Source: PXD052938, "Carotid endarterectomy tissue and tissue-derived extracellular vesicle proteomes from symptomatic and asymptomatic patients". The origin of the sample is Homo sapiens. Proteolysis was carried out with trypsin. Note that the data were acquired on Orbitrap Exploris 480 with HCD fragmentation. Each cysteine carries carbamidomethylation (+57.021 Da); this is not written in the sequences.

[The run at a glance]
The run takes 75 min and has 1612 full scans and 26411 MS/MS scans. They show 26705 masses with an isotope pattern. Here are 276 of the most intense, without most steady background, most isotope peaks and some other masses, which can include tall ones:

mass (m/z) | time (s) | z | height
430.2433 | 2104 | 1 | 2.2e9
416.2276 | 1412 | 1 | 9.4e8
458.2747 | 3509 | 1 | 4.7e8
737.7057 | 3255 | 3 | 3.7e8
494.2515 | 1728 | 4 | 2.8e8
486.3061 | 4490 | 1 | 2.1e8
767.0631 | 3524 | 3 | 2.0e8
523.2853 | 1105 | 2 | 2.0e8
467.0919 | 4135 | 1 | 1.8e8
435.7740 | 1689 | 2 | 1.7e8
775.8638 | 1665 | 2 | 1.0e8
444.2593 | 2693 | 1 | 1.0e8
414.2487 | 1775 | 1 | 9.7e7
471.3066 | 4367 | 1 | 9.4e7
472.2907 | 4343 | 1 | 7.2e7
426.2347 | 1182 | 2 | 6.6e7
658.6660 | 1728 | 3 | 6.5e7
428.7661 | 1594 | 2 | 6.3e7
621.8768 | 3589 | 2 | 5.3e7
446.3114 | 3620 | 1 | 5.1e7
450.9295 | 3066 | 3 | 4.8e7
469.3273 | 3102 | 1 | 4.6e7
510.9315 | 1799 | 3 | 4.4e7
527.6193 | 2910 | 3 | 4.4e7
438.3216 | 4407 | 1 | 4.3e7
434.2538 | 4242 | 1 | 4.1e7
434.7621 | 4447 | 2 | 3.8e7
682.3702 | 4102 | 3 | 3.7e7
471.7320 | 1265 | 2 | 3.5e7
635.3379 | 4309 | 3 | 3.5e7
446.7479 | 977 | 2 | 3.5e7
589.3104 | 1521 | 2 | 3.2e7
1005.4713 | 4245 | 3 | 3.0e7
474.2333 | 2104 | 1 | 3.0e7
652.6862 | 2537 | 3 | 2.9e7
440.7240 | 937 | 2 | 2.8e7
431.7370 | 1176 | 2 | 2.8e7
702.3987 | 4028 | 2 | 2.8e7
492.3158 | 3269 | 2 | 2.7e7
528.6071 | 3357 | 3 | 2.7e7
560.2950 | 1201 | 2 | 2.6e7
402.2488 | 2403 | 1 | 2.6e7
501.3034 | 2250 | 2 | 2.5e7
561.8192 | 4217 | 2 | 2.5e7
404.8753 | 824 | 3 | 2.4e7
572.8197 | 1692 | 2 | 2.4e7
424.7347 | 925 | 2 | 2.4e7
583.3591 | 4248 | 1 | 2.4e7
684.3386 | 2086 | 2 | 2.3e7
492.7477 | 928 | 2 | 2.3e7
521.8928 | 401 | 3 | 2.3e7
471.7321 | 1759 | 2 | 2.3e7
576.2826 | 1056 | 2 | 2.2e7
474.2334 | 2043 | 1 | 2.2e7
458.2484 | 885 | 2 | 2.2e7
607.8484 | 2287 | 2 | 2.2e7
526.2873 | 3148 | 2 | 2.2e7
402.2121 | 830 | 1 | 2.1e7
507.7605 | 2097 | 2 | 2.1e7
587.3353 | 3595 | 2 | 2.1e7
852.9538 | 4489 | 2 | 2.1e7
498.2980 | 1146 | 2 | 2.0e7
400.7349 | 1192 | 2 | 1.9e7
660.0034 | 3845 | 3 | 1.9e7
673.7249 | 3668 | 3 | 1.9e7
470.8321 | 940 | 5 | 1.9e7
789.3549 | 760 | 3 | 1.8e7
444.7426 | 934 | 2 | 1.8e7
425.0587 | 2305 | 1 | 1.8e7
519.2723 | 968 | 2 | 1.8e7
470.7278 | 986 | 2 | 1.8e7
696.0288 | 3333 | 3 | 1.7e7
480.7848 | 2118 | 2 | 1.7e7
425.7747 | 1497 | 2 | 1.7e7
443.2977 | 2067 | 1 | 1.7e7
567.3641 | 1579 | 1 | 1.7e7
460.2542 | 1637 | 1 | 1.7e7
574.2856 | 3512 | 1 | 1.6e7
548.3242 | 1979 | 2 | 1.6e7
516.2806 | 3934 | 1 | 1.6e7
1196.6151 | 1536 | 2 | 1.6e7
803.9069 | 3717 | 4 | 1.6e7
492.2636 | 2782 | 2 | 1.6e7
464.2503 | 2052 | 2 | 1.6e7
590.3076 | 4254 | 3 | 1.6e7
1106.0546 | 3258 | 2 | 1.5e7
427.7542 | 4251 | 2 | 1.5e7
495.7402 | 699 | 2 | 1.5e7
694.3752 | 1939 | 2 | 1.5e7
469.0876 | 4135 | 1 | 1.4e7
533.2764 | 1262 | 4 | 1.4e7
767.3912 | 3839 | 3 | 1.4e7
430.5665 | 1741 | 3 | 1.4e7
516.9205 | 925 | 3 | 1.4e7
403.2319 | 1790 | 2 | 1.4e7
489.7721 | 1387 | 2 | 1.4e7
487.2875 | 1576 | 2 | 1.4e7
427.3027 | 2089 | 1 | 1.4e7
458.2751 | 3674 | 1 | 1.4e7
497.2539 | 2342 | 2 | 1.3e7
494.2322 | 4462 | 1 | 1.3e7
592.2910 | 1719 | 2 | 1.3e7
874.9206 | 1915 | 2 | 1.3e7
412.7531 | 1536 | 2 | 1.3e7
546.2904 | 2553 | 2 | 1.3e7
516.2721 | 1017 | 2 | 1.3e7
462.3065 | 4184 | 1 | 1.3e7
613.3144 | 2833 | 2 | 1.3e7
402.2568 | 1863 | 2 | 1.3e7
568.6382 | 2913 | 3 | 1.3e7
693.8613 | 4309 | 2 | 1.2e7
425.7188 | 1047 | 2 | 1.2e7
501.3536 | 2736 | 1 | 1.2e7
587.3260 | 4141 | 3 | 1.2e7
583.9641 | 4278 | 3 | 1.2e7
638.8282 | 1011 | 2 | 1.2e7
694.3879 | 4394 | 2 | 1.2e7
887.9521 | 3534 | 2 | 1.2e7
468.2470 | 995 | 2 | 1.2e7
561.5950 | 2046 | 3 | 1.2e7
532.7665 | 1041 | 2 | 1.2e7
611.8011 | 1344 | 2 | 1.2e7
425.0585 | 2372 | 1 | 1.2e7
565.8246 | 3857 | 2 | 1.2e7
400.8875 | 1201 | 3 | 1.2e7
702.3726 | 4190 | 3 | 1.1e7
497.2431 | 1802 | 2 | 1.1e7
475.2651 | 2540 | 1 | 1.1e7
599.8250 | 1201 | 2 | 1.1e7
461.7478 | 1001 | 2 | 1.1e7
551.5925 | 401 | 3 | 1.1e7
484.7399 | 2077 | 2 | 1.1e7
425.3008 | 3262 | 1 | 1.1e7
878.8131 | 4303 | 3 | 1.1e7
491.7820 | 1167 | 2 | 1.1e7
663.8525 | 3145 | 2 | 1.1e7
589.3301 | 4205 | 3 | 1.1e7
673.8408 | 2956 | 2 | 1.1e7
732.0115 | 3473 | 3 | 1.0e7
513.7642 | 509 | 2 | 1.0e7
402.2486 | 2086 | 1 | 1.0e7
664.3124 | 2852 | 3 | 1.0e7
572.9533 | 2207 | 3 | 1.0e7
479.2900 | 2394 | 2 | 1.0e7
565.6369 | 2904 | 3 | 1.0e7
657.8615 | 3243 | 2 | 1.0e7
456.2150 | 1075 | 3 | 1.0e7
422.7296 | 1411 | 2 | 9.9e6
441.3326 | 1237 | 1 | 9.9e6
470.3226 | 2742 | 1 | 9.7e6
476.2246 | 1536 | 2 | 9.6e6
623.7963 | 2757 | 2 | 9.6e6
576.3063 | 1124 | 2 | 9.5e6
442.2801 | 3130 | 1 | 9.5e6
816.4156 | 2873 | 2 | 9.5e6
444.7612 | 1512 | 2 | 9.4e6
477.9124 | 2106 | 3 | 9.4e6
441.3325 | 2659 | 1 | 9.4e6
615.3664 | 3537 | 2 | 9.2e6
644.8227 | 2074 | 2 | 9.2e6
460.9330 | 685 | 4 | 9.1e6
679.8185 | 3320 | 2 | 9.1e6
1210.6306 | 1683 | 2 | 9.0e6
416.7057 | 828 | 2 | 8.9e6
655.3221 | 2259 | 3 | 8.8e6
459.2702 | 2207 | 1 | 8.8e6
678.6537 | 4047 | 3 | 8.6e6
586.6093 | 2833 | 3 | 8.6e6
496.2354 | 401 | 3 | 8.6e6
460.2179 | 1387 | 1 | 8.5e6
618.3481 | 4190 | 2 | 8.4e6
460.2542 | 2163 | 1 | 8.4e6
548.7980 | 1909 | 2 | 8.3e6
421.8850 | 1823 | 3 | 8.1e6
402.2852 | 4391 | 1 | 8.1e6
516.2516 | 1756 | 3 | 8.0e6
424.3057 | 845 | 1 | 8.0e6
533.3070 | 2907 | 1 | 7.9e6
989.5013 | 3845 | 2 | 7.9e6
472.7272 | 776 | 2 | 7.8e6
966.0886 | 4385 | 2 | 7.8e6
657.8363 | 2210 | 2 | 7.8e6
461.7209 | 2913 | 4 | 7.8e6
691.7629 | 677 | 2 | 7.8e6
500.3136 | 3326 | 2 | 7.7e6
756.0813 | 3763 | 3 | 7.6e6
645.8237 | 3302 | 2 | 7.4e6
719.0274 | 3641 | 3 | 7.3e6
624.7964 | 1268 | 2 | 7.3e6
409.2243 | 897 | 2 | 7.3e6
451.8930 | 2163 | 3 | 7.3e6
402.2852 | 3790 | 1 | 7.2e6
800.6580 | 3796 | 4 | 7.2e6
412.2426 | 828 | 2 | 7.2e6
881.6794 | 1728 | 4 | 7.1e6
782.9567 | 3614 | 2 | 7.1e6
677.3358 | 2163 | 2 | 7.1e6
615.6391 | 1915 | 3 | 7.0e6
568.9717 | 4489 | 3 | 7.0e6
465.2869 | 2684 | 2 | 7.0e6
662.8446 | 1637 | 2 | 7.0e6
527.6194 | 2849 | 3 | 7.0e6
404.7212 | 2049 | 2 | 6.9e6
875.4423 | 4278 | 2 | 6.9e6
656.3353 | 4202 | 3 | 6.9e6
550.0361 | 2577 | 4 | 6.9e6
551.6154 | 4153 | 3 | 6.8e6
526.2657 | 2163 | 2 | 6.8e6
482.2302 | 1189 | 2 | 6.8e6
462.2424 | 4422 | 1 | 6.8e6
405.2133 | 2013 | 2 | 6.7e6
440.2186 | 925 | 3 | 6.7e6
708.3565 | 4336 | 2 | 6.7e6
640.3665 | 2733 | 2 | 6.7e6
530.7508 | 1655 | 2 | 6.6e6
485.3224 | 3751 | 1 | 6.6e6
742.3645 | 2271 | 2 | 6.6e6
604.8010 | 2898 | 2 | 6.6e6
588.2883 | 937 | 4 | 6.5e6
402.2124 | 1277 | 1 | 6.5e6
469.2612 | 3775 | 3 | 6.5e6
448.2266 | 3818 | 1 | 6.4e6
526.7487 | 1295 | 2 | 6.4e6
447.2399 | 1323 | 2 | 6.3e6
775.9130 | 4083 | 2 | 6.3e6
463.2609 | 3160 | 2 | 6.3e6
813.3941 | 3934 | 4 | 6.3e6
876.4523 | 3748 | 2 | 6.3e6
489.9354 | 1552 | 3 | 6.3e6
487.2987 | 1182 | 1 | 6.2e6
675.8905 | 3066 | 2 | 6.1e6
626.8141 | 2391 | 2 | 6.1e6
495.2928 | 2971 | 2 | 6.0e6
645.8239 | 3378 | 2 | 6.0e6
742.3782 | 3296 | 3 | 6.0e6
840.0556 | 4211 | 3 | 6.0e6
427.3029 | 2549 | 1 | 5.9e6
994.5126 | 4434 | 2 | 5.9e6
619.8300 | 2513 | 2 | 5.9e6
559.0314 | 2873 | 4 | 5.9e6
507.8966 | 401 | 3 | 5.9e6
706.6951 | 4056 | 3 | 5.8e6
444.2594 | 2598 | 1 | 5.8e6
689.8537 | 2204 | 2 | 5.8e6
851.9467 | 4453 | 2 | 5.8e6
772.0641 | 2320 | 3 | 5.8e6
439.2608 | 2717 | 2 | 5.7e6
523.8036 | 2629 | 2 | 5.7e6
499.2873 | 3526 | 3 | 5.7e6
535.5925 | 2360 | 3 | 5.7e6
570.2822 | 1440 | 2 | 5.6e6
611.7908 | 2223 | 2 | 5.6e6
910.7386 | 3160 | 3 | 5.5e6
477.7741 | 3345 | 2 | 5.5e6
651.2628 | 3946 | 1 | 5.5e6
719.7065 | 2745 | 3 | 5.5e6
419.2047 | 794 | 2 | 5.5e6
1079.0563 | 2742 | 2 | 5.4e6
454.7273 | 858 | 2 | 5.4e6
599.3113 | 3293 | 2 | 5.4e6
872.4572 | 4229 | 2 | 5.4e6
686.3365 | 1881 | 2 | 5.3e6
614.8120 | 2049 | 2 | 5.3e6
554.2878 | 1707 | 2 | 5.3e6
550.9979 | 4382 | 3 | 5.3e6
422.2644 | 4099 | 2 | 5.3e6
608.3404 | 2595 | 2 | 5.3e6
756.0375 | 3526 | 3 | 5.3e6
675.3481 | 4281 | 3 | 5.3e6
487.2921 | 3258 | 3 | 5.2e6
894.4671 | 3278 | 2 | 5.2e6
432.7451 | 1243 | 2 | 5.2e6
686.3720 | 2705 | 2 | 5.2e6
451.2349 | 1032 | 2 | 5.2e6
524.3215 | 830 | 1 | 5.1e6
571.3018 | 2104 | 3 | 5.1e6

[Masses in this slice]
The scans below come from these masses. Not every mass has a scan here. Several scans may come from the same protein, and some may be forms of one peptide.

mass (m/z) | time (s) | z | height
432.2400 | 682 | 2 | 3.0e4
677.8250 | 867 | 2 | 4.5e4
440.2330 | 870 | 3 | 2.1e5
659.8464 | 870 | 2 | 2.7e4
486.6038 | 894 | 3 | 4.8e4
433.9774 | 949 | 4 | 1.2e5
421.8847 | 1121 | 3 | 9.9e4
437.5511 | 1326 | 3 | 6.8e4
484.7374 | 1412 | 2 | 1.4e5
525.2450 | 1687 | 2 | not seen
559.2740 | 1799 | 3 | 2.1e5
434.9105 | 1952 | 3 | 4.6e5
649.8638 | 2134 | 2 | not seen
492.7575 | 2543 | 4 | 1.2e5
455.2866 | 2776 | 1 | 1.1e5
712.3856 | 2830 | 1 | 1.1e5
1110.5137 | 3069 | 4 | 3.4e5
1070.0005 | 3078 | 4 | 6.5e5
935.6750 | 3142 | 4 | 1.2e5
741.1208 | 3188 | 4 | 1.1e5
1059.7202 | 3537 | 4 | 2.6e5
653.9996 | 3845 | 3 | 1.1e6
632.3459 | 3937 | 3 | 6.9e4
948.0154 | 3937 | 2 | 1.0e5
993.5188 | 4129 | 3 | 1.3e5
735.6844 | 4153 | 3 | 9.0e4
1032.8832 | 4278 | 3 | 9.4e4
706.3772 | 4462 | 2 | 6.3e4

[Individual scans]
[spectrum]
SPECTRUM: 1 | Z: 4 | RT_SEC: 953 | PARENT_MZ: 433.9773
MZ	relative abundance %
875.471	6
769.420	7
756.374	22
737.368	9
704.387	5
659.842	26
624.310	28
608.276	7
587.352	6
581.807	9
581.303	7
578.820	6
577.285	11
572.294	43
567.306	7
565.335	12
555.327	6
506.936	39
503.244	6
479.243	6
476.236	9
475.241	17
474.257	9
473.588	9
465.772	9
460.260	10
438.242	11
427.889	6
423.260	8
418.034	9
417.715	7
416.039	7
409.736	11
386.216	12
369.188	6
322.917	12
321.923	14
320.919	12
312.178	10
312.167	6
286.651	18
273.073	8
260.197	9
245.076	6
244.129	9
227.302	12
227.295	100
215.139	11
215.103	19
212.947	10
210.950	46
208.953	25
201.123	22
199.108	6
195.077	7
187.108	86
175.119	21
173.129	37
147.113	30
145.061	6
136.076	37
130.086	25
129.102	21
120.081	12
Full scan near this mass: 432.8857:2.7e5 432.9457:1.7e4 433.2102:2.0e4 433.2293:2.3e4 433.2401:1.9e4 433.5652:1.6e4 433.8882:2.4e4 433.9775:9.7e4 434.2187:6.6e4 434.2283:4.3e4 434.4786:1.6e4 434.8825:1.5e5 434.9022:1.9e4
Putative peptide: DVTVERHGGPLPYHR
P(correct): 99%
Protein: Amine oxidase [copper-containing] 3 (AOC3, Q16853) (or a close relative)
Peak identities: y(1) 175.119, y(2) 312.178, y(3) 475.241, y(4) 572.294, y(4)++ 286.651, y(11)++ 659.842, y(13)+++ 506.936, b(2) 215.103, b(9)++ 476.236, b(11)++ 581.303, a(2) 187.108, Y immonium 136.076, b(11)++ iso1 581.807

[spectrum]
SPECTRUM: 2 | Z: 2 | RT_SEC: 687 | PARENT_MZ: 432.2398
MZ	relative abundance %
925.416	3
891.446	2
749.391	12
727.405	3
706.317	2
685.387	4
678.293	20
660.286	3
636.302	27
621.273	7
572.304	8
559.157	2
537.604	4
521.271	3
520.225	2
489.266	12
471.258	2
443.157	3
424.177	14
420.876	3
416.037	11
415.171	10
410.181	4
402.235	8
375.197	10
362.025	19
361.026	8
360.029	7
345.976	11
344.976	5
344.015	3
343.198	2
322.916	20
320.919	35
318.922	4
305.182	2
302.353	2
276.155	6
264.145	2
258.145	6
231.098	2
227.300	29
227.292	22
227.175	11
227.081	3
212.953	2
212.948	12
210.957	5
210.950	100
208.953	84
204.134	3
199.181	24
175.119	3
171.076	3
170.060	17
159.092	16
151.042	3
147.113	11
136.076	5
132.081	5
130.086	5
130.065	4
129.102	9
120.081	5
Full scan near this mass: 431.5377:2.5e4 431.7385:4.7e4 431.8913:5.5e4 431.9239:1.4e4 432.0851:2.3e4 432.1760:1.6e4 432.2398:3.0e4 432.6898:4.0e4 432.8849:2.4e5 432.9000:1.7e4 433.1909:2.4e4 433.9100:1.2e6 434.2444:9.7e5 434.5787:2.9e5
Putative peptide: ILM(ox)SPSAK picked at isotope +1
P(correct): 99%
Protein: Inositol polyphosphate-5-phosphatase A (INPP5A, Q14642)
Peak identities: y(1) 147.113, y(3) 305.182, y(4) 402.235, y(5) 489.266, y(6) 636.302, y(7) 749.391, y(7)++ 375.197, b(2) 227.175, y(1)-H2O 129.102, y(1)-NH3 130.086, y(5)-H2O 471.258, y(6)-CH4SO 572.304, y(7)-CH4SO 685.387, y(7)-CH4SO++ 343.198, a(2) 199.181

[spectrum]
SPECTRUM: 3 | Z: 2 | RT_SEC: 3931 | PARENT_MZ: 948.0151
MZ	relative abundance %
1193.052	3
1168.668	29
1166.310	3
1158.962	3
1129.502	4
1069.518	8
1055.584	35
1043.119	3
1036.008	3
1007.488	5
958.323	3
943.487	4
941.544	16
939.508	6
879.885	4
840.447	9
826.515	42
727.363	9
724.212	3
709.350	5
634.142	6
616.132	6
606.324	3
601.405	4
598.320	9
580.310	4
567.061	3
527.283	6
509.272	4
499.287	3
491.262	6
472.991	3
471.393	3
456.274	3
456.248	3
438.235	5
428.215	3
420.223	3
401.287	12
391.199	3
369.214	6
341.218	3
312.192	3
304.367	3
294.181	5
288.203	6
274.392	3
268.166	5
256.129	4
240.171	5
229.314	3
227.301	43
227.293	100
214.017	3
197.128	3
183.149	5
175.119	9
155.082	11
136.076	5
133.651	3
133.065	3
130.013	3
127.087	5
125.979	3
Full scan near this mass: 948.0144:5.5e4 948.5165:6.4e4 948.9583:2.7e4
Putative peptide: GPITSAAELNDPQSILLR
P(correct): 99%
Protein: Endoglin (ENG, P17813)
Peak identities: y(1) 175.119, y(2) 288.203, y(3) 401.287, y(5) 601.405, y(7) 826.515, y(8) 941.544, y(9) 1055.584, y(10) 1168.668, b(2) 155.082, b(3) 268.166, b(4) 369.214, b(5) 456.248, b(6) 527.283, b(7) 598.320, b(8) 727.363, b(9) 840.447, b(11) 1069.518, b(5)-H2O 438.235, b(6)-H2O 509.272, b(7)-H2O 580.310, b(8)-H2O 709.350, a(2) 127.087, a(3) 240.171, a(4) 341.218, a(6) 499.287, prec-NH3++ 939.508, internal-PIT-H2O 294.181, internal-PIT 312.192, internal-AELN 428.215

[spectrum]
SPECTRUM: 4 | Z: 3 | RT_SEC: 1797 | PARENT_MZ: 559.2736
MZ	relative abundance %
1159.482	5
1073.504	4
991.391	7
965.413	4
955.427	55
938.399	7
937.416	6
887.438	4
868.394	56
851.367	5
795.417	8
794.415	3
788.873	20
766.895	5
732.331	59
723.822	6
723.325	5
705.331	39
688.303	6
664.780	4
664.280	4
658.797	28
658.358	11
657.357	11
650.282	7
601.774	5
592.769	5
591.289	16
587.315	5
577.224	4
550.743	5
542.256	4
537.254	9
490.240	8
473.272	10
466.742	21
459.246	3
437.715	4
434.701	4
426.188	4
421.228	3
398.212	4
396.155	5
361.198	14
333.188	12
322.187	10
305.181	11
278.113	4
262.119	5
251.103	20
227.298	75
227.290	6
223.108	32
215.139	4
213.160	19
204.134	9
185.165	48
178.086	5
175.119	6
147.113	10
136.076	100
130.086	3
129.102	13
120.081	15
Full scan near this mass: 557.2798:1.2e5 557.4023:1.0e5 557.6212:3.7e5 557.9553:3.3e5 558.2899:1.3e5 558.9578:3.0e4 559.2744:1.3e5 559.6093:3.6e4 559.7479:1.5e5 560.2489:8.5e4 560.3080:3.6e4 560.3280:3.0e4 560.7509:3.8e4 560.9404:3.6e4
Putative peptide: VLFNEGEHYNPATGK
P(correct): 99%
Protein: Complement C1q tumor necrosis factor-related protein 7 (C1QTNF7, Q9BXJ2)
Peak identities: y(1) 147.113, y(2) 204.134, y(3) 305.181, y(5) 473.272, y(6) 587.315, y(8) 887.438, y(10) 1073.504, y(10)++ 537.254, y(11)++ 601.774, y(12)++ 658.797, y(13)++ 732.331, y(14)++ 788.873, b(2) 213.160, y(1)-H2O 129.102, y(1)-NH3 130.086, y(11)-H2O++ 592.769, y(12)-NH3++ 650.282, y(13)-H2O++ 723.325, y(13)-NH3++ 723.822, a(2) 185.165, internal-FN 262.119, internal-YN 278.113, F immonium 120.081, Y immonium 136.076
Probably mixed in: YSYNTEWR, 2+, precursor 559.75. Ions: y(1) 175.119, b(2) 251.103, y(2) 361.198, y(3) 490.240, y(4) 591.289, y(5) 705.331, y(6) 868.394, y(7) 955.427

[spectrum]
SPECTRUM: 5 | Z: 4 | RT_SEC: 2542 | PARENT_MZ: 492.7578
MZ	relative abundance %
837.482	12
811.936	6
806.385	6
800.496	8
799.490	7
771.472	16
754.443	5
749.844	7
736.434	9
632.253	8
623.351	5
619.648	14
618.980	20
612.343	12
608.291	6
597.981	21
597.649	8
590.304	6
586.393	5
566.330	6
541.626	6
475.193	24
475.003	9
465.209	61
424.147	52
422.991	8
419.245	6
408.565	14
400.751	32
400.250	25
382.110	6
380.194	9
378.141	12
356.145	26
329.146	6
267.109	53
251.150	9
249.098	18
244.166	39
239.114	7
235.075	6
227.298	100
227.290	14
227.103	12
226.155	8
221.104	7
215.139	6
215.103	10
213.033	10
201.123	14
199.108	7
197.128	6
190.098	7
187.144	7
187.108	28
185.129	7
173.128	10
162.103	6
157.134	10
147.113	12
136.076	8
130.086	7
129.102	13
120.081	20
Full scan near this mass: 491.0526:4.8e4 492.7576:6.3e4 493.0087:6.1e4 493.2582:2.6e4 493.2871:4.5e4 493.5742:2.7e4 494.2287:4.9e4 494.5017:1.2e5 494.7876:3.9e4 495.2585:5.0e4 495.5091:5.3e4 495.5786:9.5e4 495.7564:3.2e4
Putative peptide: LSM(ox)M(ox)IHPAAFTLEHIPK
P(correct): 99%
Protein: SUN domain-containing protein 1 (SUN1, O94901)
Peak identities: y(1) 147.113, y(2) 244.166, y(5) 623.351, y(6) 736.434, y(7) 837.482, y(7)++ 419.245, y(11)++ 612.343, y(11)+++ 408.565, y(16)+++ 618.980, b(2) 201.123, b(14)++ 806.385, y(1)-H2O 129.102, y(1)-NH3 130.086, y(2)-H2O 226.155, a(2) 173.128, F immonium 120.081

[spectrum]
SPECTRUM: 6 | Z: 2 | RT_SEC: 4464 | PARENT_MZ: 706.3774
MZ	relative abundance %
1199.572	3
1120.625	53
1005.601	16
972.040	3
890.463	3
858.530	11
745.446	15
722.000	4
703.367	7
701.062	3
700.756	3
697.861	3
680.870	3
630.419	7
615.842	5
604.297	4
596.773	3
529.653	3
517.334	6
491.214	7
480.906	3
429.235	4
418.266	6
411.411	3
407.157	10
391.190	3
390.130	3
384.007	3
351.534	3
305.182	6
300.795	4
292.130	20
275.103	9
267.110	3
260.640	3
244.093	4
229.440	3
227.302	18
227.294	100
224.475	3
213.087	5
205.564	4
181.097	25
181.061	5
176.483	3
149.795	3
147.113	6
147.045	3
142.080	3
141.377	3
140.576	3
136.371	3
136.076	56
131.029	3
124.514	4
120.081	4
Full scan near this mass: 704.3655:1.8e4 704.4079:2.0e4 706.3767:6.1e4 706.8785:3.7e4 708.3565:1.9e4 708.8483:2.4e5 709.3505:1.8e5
Putative peptide: YQDFLDIVLSAK
P(correct): 99%
Protein: Cytochrome P450 4X1 (CYP4X1, Q8N118)
Peak identities: y(1) 147.113, y(3) 305.182, y(4) 418.266, y(5) 517.334, y(6) 630.419, y(7) 745.446, y(8) 858.530, y(9) 1005.601, y(10) 1120.625, b(2) 292.130, b(3) 407.157, y(11)-H2O++ 615.842, b(2)-NH3 275.103, b(3)-NH3 390.130, prec-NH3++ 697.861, internal-QD 244.093, internal-DFLD 491.214, F immonium 120.081, Y immonium 136.076

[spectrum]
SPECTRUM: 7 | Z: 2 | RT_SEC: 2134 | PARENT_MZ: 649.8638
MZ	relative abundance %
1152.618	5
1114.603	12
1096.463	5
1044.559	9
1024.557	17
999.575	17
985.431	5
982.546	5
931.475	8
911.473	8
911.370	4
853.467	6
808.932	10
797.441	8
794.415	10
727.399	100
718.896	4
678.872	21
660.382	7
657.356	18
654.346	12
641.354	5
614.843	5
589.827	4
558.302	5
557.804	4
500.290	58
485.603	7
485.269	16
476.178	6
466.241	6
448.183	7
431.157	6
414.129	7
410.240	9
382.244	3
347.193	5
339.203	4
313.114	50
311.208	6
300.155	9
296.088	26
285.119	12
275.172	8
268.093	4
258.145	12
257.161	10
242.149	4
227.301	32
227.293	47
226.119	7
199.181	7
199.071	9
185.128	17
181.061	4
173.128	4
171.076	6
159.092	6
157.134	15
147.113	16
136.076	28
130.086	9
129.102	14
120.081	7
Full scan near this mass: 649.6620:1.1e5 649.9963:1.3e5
Putative peptide: ALDPARWTIQK
P(correct): 99%
Protein: Amine oxidase [copper-containing] 3 (AOC3, Q16853)
Peak identities: y(1) 147.113, y(2) 275.172, y(8) 999.575, y(8)++ 500.290, y(9) 1114.603, y(9)++ 557.804, b(2) 185.128, b(3) 300.155, b(8) 911.473, b(9) 1024.557, b(10) 1152.618, y(1)-H2O 129.102, y(1)-NH3 130.086, y(2)-H2O 257.161, y(2)-NH3 258.145, y(8)-NH3 982.546, a(2) 157.134, prec-NH3++ 641.354, W immonium 159.092, y(9)++ iso1 558.302

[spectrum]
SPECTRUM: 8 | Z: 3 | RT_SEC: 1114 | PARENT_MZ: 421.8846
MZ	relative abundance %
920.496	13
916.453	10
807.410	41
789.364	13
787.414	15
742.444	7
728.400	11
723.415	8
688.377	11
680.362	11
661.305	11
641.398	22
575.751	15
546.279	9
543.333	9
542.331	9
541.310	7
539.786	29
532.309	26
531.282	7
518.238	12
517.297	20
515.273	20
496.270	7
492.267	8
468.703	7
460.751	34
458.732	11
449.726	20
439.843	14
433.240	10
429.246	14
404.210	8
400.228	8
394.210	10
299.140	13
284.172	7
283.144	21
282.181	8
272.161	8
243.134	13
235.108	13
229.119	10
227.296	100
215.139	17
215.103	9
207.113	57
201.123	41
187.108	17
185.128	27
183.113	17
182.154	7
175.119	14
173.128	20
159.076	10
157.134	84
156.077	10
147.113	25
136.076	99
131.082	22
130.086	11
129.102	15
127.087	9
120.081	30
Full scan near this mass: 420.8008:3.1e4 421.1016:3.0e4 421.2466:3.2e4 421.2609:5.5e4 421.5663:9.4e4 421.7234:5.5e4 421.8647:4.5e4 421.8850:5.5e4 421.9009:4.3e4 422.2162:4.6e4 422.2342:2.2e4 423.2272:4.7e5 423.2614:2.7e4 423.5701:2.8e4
Putative peptide: AYIEVM(ox)AHSVK
P(correct): 99%
Protein: Cytochrome P450 4X1 (CYP4X1, Q8N118)
Peak identities: y(1) 147.113, y(5) 541.310, y(7) 787.414, y(7)++ 394.210, y(8) 916.453, y(8)++ 458.732, y(9)++ 515.273, b(2) 235.108, y(1)-H2O 129.102, y(1)-NH3 130.086, y(7)-CH4SO 723.415, y(8)-H2O++ 449.726, a(2) 207.113, Y immonium 136.076
Probably mixed in: VTVLGQPK, 2+, precursor 421.26. Ions: b(2) 201.123, y(4) 429.246, y(5) 542.331, y(6) 641.398, y(7) 742.444

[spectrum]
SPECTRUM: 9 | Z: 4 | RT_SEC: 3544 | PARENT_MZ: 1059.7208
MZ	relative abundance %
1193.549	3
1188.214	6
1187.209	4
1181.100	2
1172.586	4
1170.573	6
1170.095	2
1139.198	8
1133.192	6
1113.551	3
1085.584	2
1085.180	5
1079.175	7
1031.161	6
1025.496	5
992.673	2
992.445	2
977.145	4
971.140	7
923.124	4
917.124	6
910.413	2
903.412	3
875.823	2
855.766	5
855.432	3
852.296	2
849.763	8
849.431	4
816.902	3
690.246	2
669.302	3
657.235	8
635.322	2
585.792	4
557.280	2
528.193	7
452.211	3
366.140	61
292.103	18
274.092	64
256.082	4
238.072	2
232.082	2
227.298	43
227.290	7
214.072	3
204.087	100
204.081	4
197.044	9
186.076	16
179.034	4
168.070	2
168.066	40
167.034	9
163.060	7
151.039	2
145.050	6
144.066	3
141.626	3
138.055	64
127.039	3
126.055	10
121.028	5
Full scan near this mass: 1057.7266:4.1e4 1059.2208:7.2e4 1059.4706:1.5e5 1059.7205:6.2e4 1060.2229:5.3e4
Putative peptide: QPQPN(HexNAc3Hex6NeuAc1)VSELVVGPLPHPSYM(ox)R picked at isotope +2
P(correct): 90%
Protein: Amine oxidase [copper-containing] 3 (AOC3, Q16853) (or a close relative)
Peak identities: y(5) 669.302, y(7) 903.412, y(7)++ 452.211, y(9) 1113.551, y(9)++ 557.280, y(10) 1170.573, y(10)++ 585.792, y(11)++ 635.322, y(15)++ 849.431, oxonium HexNAc fragment 138.055, oxonium HexNAc fragment 144.066, oxonium HexNAc-2H2O 168.066, oxonium HexNAc-H2O 186.076, oxonium HexNAc 204.087, oxonium NeuAc-H2O 274.092, oxonium NeuAc 292.103, oxonium HexHexNAc 366.140, oxonium Hex2HexNAc 528.193, oxonium HexHexNAcNeuAc 657.235, Y1+++ 855.432, Y2+++ 923.124, Y3+++ 977.145, Y4+++ 1031.161, Y5+++ 1085.180, Y0++ 1181.100, Y1+++ iso1 855.766

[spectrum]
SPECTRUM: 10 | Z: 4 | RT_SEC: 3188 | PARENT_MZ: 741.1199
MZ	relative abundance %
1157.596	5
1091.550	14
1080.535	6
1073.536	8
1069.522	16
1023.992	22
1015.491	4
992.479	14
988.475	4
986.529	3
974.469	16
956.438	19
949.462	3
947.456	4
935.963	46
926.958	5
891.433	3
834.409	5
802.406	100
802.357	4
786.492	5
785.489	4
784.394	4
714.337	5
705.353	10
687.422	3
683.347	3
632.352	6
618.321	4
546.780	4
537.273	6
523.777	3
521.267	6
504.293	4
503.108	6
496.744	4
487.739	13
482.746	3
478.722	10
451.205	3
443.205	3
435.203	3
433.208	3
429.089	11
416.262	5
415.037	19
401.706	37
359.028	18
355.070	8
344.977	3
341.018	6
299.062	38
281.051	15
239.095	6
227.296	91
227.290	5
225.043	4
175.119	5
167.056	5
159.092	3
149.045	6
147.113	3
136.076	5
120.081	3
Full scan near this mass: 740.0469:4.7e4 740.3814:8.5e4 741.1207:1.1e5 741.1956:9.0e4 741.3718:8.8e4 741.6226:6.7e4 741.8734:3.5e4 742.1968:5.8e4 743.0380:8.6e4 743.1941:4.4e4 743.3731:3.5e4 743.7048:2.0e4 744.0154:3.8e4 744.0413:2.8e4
Putative peptide: GPHLVQSDGTVPFW(kyn)AHAGNAIPSSDQIR
P(correct): 85%
Other contenders: another sequence or form (15%)
Protein: Protein ERGIC-53 (LMAN1, P49257)
Peak identities: y(1) 175.119, y(3) 416.262, y(5) 618.321, y(6) 705.353, y(7) 802.406, y(7)++ 401.706, y(9) 986.529, y(11) 1157.596, y(13)++ 683.347, y(17)++ 935.963, b(5) 504.293, b(6) 632.352, b(8) 834.409, b(9) 891.433, b(10) 992.479, b(10)++ 496.744, b(11) 1091.550, b(19)++ 988.475, b(20)++ 1023.992, b(21)++ 1080.535, y(7)-H2O 784.394, y(17)-H2O++ 926.958, b(10)-H2O 974.469, b(10)-H2O++ 487.739, b(11)-H2O 1073.536, b(11)-H2O++ 537.273, internal-PFW(kyn) 435.203, internal-PFW(kyn)AHA 714.337, F immonium 120.081, W immonium 159.092

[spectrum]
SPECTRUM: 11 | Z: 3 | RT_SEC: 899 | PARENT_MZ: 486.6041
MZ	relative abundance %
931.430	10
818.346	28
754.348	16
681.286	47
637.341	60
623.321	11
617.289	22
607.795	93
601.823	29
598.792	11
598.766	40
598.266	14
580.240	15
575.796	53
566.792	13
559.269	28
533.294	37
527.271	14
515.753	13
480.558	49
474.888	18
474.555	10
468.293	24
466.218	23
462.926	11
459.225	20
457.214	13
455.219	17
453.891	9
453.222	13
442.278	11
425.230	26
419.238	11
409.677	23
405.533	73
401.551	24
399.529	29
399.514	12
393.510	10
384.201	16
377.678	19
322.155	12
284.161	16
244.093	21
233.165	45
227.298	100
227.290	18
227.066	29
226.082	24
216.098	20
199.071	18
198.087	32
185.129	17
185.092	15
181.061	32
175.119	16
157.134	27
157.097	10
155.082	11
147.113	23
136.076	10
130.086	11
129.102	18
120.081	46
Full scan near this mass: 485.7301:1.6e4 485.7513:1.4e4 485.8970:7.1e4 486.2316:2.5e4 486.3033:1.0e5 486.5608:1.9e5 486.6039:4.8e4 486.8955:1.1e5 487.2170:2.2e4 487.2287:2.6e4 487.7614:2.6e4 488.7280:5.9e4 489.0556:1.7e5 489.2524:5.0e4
Putative peptide: ALAHLDRGSPPPAR
P(correct): 80%
Other contenders: another sequence or form (20%)
Protein: Amine oxidase [copper-containing] 3 (AOC3, Q16853) (or a close relative), if the peptide is right
Peak identities: y(1) 175.119, y(8)++ 419.238, y(10)++ 533.294, y(11)++ 601.823, y(11)+++ 401.551, y(12)++ 637.341, y(12)+++ 425.230, y(13)+++ 462.926, b(2) 185.129, a(2) 157.134

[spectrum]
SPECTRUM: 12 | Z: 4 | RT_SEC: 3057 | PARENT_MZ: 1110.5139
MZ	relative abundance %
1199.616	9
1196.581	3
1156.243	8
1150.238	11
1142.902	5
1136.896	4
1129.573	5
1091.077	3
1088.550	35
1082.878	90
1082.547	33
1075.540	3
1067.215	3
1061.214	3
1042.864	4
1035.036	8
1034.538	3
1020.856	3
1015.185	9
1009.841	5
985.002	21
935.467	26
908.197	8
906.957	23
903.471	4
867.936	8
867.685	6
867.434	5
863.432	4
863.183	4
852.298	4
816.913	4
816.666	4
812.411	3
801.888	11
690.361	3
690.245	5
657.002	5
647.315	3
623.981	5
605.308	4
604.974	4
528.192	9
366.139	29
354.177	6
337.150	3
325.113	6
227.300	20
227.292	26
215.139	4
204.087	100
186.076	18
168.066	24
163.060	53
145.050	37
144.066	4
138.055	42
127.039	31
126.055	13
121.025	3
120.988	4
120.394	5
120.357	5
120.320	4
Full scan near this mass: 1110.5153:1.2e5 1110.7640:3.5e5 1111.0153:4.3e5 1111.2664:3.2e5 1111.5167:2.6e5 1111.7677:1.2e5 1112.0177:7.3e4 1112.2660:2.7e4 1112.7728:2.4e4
Putative peptide: QPQPNVSELVVGPLPHPSYM(ox)RDVTVER, glycosylated (about 1378 Da of glycan, composition uncertain)
P(correct): 90%
Protein: Amine oxidase [copper-containing] 3 (AOC3, Q16853) (or a close relative)
Peak identities: y(13)++ 801.888, y(15)++ 906.957, y(15)+++ 604.974, y(16)++ 935.467, y(16)+++ 623.981, y(17)++ 985.002, y(17)+++ 657.002, y(18)++ 1034.538, y(19)++ 1091.077, b(3) 354.177, y(16)-CH4SO++ 903.471, b(3)-NH3 337.150, b(6)-NH3 647.315, b(10)-NH3 1075.540, oxonium HexNAc fragment 138.055, oxonium HexNAc fragment 144.066, oxonium HexNAc-2H2O 168.066, oxonium HexNAc-H2O 186.076, oxonium HexNAc 204.087, oxonium HexHexNAc 366.139, oxonium Hex2HexNAc 528.192, Y1++++ 816.666, Y2++++ 867.434, Y0+++ 1020.856, Y1+++ 1088.550, Y2+++ 1156.243, y(15)+++ iso1 605.308, Y1++++ iso1 816.913, Y2++++ iso1 867.685, Y2++++ iso2 867.936

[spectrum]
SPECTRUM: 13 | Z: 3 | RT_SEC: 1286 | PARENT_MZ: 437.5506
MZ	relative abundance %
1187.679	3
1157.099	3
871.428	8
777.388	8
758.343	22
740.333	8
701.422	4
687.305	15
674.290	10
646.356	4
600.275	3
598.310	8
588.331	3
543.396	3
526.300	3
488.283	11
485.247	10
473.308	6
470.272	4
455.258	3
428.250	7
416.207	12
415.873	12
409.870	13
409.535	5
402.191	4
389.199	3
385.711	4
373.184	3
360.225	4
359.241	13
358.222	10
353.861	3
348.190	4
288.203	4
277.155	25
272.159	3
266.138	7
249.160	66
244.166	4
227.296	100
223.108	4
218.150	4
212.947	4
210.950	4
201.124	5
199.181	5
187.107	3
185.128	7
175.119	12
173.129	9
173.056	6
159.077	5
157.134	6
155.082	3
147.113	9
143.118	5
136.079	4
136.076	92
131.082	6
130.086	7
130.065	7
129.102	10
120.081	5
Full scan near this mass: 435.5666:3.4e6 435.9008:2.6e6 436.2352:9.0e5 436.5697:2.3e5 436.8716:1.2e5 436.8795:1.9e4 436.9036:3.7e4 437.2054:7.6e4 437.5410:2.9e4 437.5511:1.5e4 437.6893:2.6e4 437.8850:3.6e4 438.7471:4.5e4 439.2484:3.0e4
Putative peptide: YLYLASN(deam)HSNK
P(correct): 99%
Protein: Amine oxidase [copper-containing] 3 (AOC3, Q16853)
Peak identities: y(1) 147.113, y(2)++ 131.082, y(3) 348.190, y(4) 485.247, y(5) 600.275, y(6) 687.305, y(7) 758.343, y(8) 871.428, b(2) 277.155, y(1)-H2O 129.102, y(1)-NH3 130.086, y(7)-H2O 740.333, a(2) 249.160, internal-LA-CO 157.134, internal-AS 159.077, internal-LA 185.128, internal-LAS 272.159, Y immonium 136.076

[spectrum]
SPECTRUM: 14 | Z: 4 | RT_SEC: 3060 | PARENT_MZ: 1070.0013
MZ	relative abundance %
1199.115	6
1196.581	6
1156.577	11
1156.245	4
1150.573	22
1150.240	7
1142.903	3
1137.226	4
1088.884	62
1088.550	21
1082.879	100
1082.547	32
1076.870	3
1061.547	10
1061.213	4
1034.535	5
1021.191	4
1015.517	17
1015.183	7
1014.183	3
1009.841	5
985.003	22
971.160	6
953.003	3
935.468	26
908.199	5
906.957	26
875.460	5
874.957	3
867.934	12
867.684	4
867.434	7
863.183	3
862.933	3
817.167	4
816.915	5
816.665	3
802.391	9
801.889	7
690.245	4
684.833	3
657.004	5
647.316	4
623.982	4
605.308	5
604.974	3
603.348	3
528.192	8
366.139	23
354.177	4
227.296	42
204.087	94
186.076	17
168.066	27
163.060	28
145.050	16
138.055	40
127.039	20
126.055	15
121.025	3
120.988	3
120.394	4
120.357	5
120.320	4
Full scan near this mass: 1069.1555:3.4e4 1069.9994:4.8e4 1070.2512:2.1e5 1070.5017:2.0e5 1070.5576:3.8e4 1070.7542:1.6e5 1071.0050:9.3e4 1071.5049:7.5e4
Putative peptide: QPQPNVSELVVGPLPHPSYM(ox)RDVTVER carrying about 1216 Da of N-glycan of unsettled composition
P(correct): 90%
Protein: Amine oxidase [copper-containing] 3 (AOC3, Q16853) (or a close relative)
Peak identities: y(5) 603.348, y(11)++ 684.833, y(13)++ 801.889, y(15)++ 906.957, y(15)+++ 604.974, y(16)++ 935.468, y(16)+++ 623.982, y(17)++ 985.003, y(17)+++ 657.004, y(18)++ 1034.535, y(21)++ 1199.115, b(3) 354.177, y(15)-CH4SO++ 874.957, y(17)-CH4SO++ 953.003, b(6)-NH3 647.316, oxonium HexNAc fragment 138.055, oxonium HexNAc-2H2O 168.066, oxonium HexNAc-H2O 186.076, oxonium HexNAc 204.087, oxonium HexHexNAc 366.139, oxonium Hex2HexNAc 528.192, Y1++++ 816.665, Y2++++ 867.434, Y1+++ 1088.550, Y2+++ 1156.245, y(15)+++ iso1 605.308, y(13)++ iso1 802.391, Y1++++ iso1 816.915, Y1++++ iso2 817.167, Y2++++ iso1 867.684, Y2++++ iso2 867.934, y(15)-CH4SO++ iso1 875.460, Y1+++ iso1 1088.884, Y2+++ iso1 1156.577

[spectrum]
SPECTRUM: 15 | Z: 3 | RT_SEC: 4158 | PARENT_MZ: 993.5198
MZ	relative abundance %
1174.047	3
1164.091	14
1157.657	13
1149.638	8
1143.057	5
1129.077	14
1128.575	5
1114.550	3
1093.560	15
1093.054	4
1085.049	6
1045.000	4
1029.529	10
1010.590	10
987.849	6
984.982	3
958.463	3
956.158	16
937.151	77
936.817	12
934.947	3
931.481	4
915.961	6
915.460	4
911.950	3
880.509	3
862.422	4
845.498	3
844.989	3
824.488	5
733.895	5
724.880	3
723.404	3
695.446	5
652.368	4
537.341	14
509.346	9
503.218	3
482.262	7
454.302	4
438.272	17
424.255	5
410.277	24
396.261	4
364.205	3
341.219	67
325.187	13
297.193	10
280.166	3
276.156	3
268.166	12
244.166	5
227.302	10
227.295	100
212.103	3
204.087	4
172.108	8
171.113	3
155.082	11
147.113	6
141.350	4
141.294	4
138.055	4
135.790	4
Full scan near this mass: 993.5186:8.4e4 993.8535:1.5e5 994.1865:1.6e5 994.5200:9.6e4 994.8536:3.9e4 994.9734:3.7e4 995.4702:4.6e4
Putative peptide: LGPGLVDAAQARPSDNCVFSVELQLPPK
P(correct): 99%
Protein: Amine oxidase [copper-containing] 3 (AOC3, Q16853)
Peak identities: y(1) 147.113, y(2) 244.166, y(3) 341.219, y(4) 454.302, y(6) 695.446, y(7) 824.488, y(9) 1010.590, y(10) 1157.657, y(16)++ 915.460, y(19)++ 1093.054, y(20)++ 1128.575, y(21)++ 1164.091, y(26)+++ 936.817, b(2) 171.113, b(3) 268.166, b(4) 325.187, b(5) 438.272, b(6) 537.341, b(7) 652.368, b(8) 723.404, b(12) 1149.638, b(15)++ 724.880, b(19)++ 984.982, a(4) 297.193, a(5) 410.277, a(6) 509.346, prec-NH3+++ 987.849, internal-GPG 212.103, internal-PGLVD 482.262, y(16)++ iso1 915.961

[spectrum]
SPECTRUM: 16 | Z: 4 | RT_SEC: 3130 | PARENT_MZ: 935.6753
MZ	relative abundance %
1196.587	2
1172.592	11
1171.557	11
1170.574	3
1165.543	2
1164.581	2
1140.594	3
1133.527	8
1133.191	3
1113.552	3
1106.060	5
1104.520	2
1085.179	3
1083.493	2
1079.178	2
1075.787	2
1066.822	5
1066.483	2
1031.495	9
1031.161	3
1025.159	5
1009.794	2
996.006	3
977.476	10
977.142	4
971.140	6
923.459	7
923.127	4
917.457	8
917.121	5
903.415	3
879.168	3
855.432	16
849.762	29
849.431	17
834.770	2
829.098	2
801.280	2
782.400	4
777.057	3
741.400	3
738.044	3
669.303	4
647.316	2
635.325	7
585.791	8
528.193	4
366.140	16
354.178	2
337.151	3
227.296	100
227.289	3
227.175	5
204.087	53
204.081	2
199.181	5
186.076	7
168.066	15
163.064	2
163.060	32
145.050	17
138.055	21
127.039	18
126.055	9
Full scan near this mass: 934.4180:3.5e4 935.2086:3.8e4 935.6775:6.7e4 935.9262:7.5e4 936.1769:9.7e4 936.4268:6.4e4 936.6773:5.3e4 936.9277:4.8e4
Putative peptide: QPQPN(HexNAc2Hex6)VSELVVGPLPHPSYM(ox)R
P(correct): 90%
Protein: Amine oxidase [copper-containing] 3 (AOC3, Q16853) (or a close relative)
Peak identities: y(5) 669.303, y(7) 903.415, y(9) 1113.552, y(10) 1170.574, y(10)++ 585.791, y(11)++ 635.325, y(13)++ 741.400, y(15)++ 849.431, b(3) 354.178, y(18)-NH3++ 996.006, b(3)-NH3 337.151, b(6)-NH3 647.316, oxonium HexNAc fragment 138.055, oxonium HexNAc-2H2O 168.066, oxonium HexNAc-H2O 186.076, oxonium HexNAc 204.087, oxonium HexHexNAc 366.140, oxonium Hex2HexNAc 528.193, Y1+++ 855.432, Y2+++ 923.127, Y3+++ 977.142, Y4+++ 1031.161, Y5+++ 1085.179, Y2+++ iso1 923.459, Y3+++ iso1 977.476, Y4+++ iso1 1031.495

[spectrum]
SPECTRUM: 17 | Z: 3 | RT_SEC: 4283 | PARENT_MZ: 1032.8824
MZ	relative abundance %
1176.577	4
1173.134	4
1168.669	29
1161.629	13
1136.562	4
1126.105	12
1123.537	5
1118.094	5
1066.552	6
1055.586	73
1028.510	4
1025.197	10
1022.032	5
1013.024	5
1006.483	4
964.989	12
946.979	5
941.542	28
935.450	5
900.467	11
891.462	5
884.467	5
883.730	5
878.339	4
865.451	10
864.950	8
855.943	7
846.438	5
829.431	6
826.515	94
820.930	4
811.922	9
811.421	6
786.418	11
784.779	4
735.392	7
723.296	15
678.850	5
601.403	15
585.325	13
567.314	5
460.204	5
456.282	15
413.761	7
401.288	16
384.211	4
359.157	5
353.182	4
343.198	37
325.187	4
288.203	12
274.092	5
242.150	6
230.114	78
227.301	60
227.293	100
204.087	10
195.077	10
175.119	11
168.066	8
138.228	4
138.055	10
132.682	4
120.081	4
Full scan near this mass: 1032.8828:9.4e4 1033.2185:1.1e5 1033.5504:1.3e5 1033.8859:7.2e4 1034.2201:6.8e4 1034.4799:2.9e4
Relative to scan 3, this peptide measures about 1201.61 Da heavier. Shared peaks include that scan's y(1), y(2), y(3), y(5), y(7), y(8), y(9) and y(10).
Putative peptide: TQILEW(kyn)AAERGPITSAAELNDPQSILLR
P(correct): 90%
Protein: Endoglin (ENG, P17813)
Peak identities: y(1) 175.119, y(2) 288.203, y(3) 401.288, y(5) 601.403, y(7) 826.515, y(7)++ 413.761, y(8) 941.542, y(9) 1055.586, y(10) 1168.669, y(21)++ 1126.105, y(22)++ 1161.629, b(2) 230.114, b(3) 343.198, b(4) 456.282, b(5) 585.325, b(7) 846.438, b(12)++ 678.850, b(13)++ 735.392, b(15)++ 829.431, b(16)++ 864.950, b(17)++ 900.467, b(18)++ 964.989, b(3)-H2O 325.187, b(5)-H2O 567.314, b(9)-H2O 1028.510, b(16)-H2O++ 855.943, b(17)-H2O++ 891.462, b(19)-NH3++ 1013.024, internal-QI 242.150, internal-SAAE 359.157, b(16)++ iso1 865.451

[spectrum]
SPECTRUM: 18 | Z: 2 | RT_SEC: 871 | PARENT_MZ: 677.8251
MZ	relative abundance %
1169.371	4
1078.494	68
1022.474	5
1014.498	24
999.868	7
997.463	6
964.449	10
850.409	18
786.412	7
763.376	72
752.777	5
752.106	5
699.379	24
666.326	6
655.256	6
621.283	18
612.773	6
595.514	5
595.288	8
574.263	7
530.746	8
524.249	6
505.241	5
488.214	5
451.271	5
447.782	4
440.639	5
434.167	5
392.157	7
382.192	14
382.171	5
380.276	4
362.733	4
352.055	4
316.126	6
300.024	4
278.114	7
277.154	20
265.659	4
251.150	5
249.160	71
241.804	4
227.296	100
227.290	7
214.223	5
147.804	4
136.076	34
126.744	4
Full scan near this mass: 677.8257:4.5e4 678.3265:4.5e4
Putative peptide: IYGGNSPAAM(ox)TTR
P(correct): 99%
Protein: Amine oxidase [copper-containing] 3 (AOC3, Q16853)
Peak identities: y(4) 524.249, y(5) 595.288, y(6) 666.326, y(7) 763.376, y(7)++ 382.192, y(8) 850.409, y(9) 964.449, y(11) 1078.494, y(12)++ 621.283, b(2) 277.154, b(5) 505.241, y(7)-CH4SO 699.379, y(8)-CH4SO 786.412, y(11)-CH4SO 1014.498, y(11)-H2O++ 530.746, y(12)-NH3++ 612.773, b(5)-NH3 488.214, b(6)-H2O 574.263, a(2) 249.160, internal-YGG 278.114, internal-GGNS 316.126, internal-YGGN 392.157, Y immonium 136.076

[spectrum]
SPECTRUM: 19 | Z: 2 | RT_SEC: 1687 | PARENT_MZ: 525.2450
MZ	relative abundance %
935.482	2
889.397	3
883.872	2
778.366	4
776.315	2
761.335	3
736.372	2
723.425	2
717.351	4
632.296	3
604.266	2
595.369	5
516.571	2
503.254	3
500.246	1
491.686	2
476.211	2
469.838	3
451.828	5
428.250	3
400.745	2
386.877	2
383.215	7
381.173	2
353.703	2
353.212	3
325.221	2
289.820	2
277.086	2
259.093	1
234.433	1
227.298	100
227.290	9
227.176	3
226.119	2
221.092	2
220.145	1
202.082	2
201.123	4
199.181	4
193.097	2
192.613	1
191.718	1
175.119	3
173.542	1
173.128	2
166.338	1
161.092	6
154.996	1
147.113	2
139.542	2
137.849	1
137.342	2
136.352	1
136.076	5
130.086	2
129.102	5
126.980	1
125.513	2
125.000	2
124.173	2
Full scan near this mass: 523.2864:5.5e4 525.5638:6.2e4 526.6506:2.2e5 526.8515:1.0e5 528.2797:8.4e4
Putative peptide: LLEM(ox)EEQAA
P(correct): 75%
Other contenders: another sequence or form (25%)
Protein: Amine oxidase [copper-containing] 3 (AOC3, Q16853), if the peptide is right
Peak identities: y(2) 161.092, b(2) 227.176, b(4) 503.254, b(5) 632.296, b(6) 761.335, b(7) 889.397, a(2) 199.181

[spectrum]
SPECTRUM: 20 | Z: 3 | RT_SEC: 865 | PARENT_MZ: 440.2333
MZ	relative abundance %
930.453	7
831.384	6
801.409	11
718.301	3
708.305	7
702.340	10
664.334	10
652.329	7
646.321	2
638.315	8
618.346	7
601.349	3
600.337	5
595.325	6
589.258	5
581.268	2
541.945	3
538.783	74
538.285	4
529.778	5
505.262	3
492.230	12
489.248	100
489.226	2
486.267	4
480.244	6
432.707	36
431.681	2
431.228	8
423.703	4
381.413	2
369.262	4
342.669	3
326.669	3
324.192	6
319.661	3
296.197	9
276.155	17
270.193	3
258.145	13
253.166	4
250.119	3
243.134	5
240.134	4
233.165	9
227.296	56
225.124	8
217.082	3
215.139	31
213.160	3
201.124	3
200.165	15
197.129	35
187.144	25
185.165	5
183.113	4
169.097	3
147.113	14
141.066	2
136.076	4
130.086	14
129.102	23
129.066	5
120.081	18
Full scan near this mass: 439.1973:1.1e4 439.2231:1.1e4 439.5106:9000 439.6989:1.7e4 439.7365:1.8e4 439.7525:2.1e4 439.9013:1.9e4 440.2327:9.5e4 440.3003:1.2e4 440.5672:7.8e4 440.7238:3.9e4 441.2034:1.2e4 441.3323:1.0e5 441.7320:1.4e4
Putative peptide: ELVLRSESEEK
P(correct): 99%
Protein: Inositol polyphosphate-5-phosphatase A (INPP5A, Q14642)
Peak identities: y(1) 147.113, y(2) 276.155, y(4) 492.230, y(6) 708.305, y(7)++ 432.707, y(8)++ 489.248, y(9)++ 538.783, y(10)++ 595.325, b(2) 243.134, y(1)-H2O 129.102, y(1)-NH3 130.086, y(2)-H2O 258.145, y(7)-H2O++ 423.703, y(8)-H2O++ 480.244, y(9)-H2O++ 529.778, b(2)-H2O 225.124, b(3)-H2O 324.192, a(2) 215.139, internal-LV-CO 185.165, internal-LV 213.160, internal-SE 217.082, internal-LR 270.193, internal-VLR 369.262, internal-LRSE 486.267

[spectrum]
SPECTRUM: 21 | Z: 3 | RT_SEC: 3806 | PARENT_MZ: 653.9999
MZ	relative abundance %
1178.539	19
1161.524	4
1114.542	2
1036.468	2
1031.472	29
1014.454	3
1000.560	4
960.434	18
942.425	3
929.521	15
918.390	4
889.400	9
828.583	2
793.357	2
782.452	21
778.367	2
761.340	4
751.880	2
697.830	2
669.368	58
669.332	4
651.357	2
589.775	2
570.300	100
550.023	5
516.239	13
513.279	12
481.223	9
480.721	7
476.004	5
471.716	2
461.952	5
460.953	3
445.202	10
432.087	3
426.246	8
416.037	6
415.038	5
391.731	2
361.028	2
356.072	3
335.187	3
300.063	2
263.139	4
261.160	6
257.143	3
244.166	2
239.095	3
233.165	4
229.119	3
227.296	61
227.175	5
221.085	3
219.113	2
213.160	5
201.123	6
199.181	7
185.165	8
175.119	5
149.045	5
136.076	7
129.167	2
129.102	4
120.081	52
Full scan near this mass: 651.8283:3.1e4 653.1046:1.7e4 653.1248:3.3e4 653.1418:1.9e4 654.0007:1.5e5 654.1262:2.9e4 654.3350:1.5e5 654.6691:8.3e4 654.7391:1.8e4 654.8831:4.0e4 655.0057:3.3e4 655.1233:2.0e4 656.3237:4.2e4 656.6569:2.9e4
Putative peptide: LLEM(ox)EEQAAFLVGSAT(-h2o)PR
P(correct): 80%
Other contenders: another sequence or form (20%)
Protein: Amine oxidase [copper-containing] 3 (AOC3, Q16853), if the peptide is right
Peak identities: y(1) 175.119, y(4) 426.246, y(5) 513.279, y(5)++ 257.143, y(6) 570.300, y(7) 669.368, y(7)++ 335.187, y(8) 782.452, y(8)++ 391.731, y(9) 929.521, y(10) 1000.560, b(2) 227.175, b(6) 761.340, b(7) 889.400, b(8) 960.434, b(9) 1031.472, b(10) 1178.539, y(7)-H2O 651.357, b(8)-H2O 942.425, b(9)-NH3 1014.454, b(10)-CH4SO 1114.542, b(10)-NH3 1161.524, a(2) 199.181, internal-LV-CO 185.165, internal-LV 213.160, internal-AF 219.113, internal-FL-CO 233.165, internal-FL 261.160, F immonium 120.081

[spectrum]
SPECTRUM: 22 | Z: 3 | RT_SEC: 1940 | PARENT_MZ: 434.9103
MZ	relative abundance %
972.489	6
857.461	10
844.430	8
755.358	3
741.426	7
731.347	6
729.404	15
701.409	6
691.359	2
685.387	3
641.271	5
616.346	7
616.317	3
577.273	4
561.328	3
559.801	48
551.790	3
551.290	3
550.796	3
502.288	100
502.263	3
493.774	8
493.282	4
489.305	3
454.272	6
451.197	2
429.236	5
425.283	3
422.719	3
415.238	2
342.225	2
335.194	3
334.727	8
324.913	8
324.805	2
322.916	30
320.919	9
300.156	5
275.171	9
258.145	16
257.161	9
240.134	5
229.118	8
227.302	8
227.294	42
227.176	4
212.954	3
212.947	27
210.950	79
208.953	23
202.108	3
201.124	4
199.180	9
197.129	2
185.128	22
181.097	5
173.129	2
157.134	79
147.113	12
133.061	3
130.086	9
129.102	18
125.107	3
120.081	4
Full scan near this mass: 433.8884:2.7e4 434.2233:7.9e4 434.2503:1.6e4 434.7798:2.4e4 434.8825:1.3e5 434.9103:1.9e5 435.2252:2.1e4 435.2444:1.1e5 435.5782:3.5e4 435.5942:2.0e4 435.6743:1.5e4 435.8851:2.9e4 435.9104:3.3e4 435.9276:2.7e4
Relative to scan 7, the neutral mass is about 4.00 Da heavier. The peaks in common include scan 7's b(2), b(3), y(1) and y(2). Moved by the same mass, divided by the ion's charge: scan 7's y(8)++ to 502.288, y(9)++ to 559.801.
Putative peptide: ALDPARW(kyn)TIQK
P(correct): 85%
Other contenders: another sequence or form (15%)
Protein: Amine oxidase [copper-containing] 3 (AOC3, Q16853)
Peak identities: y(1) 147.113, y(2) 275.171, y(4) 489.305, y(8)++ 502.288, y(8)+++ 335.194, y(9)++ 559.801, y(10)++ 616.346, b(2) 185.128, b(3) 300.156, y(1)-H2O 129.102, y(1)-NH3 130.086, y(2)-H2O 257.161, y(2)-NH3 258.145, y(8)-H2O++ 493.282, y(8)-NH3++ 493.774, y(9)-H2O++ 550.796, y(9)-NH3++ 551.290, a(2) 157.134, prec-NH3+++ 429.236, internal-LD-CO 201.124, internal-LD 229.118, internal-PARW(kyn)T 616.317, internal-PARW(kyn)TI 729.404, y(9)-NH3++ iso1 551.790

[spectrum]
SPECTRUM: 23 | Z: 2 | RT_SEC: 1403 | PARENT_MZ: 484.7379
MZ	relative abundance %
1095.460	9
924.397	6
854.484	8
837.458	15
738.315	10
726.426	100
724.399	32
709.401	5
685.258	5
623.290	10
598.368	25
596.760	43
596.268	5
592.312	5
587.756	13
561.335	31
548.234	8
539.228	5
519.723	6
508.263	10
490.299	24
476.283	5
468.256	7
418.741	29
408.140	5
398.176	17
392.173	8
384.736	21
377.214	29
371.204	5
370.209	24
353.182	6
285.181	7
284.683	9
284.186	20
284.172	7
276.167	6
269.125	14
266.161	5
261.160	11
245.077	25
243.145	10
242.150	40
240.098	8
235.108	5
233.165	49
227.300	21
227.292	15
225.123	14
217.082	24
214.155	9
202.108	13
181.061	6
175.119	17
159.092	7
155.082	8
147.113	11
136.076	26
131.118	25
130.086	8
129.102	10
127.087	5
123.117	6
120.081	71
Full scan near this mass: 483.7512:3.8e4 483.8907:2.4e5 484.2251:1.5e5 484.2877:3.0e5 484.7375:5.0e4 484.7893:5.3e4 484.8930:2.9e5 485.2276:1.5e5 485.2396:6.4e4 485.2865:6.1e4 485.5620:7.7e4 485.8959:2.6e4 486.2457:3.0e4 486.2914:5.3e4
Putative peptide: DEYALTTR
P(correct): 99%
Protein: Atrial natriuretic peptide receptor 1 (NPR1, P16066)
Peak identities: y(1) 175.119, y(2) 276.167, y(3) 377.214, y(4) 490.299, y(5) 561.335, y(6) 724.399, b(2) 245.077, b(3) 408.140, a(2) 217.082, Y immonium 136.076

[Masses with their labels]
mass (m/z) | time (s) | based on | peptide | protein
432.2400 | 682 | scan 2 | ILM(ox)SPSAK picked at isotope +1 | INPP5A
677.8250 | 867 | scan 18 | IYGGNSPAAM(ox)TTR | AOC3
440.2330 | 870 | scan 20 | ELVLRSESEEK | INPP5A
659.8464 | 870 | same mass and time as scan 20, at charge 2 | ELVLRSESEEK | INPP5A
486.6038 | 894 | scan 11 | ALAHLDRGSPPPAR (uncertain) | AOC3 (or a close relative), if the peptide is right
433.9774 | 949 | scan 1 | DVTVERHGGPLPYHR | AOC3 (or a close relative)
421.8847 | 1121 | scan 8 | AYIEVM(ox)AHSVK | CYP4X1
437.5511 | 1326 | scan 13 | YLYLASN(deam)HSNK | AOC3
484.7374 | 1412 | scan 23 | DEYALTTR | NPR1
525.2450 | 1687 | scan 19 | LLEM(ox)EEQAA (uncertain) | AOC3, if the peptide is right
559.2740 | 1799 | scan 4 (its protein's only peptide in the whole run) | VLFNEGEHYNPATGK | C1QTNF7 (rests on one peptide)
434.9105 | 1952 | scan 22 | ALDPARW(kyn)TIQK | AOC3
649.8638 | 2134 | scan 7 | ALDPARWTIQK | AOC3
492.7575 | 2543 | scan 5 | LSM(ox)M(ox)IHPAAFTLEHIPK | SUN1
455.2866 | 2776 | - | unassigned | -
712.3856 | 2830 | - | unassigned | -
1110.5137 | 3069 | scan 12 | QPQPNVSELVVGPLPHPSYM(ox)RDVTVER, glycosylated (about 1378 Da of glycan, composition uncertain) | AOC3 (or a close relative)
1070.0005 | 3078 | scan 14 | QPQPNVSELVVGPLPHPSYM(ox)RDVTVER carrying about 1216 Da of N-glycan of unsettled composition | AOC3 (or a close relative)
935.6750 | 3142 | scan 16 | QPQPN(HexNAc2Hex6)VSELVVGPLPHPSYM(ox)R | AOC3 (or a close relative)
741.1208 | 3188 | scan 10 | GPHLVQSDGTVPFW(kyn)AHAGNAIPSSDQIR | LMAN1
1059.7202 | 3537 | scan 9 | QPQPN(HexNAc3Hex6NeuAc1)VSELVVGPLPHPSYM(ox)R picked at isotope +2 | AOC3 (or a close relative)
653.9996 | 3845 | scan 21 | LLEM(ox)EEQAAFLVGSAT(-h2o)PR (uncertain) | AOC3, if the peptide is right
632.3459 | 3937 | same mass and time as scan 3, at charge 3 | GPITSAAELNDPQSILLR | ENG
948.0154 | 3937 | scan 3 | GPITSAAELNDPQSILLR | ENG
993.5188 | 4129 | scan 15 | LGPGLVDAAQARPSDNCVFSVELQLPPK | AOC3
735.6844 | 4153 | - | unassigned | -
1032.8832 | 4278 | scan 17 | TQILEW(kyn)AAERGPITSAAELNDPQSILLR | ENG
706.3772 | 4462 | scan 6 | YQDFLDIVLSAK | CYP4X1

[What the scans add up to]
- Scans 1, 7, 9, 12, 13, 14, 15, 16, 18 and 22: 7 peptides of Amine oxidase [copper-containing] 3 (AOC3, Q16853). These scans cover residues 79-106, 133-168, 253-263, 371-383 and 586-596 of its 763 residues. 3 of the peptides could also come from a close relative. Scans 11, 19 and 21 may belong here too.
- Scans 2 and 20: 2 peptides of Inositol polyphosphate-5-phosphatase A (INPP5A, Q14642). These scans cover residues 351-369 of its 412 residues.
- Scans 3 and 17: 2 peptides of Endoglin (ENG, P17813). These scans cover residues 144-171 of its 658 residues.
- Scans 6 and 8: 2 peptides of Cytochrome P450 4X1 (CYP4X1, Q8N118). These scans cover residues 151-161 and 283-294 of its 509 residues.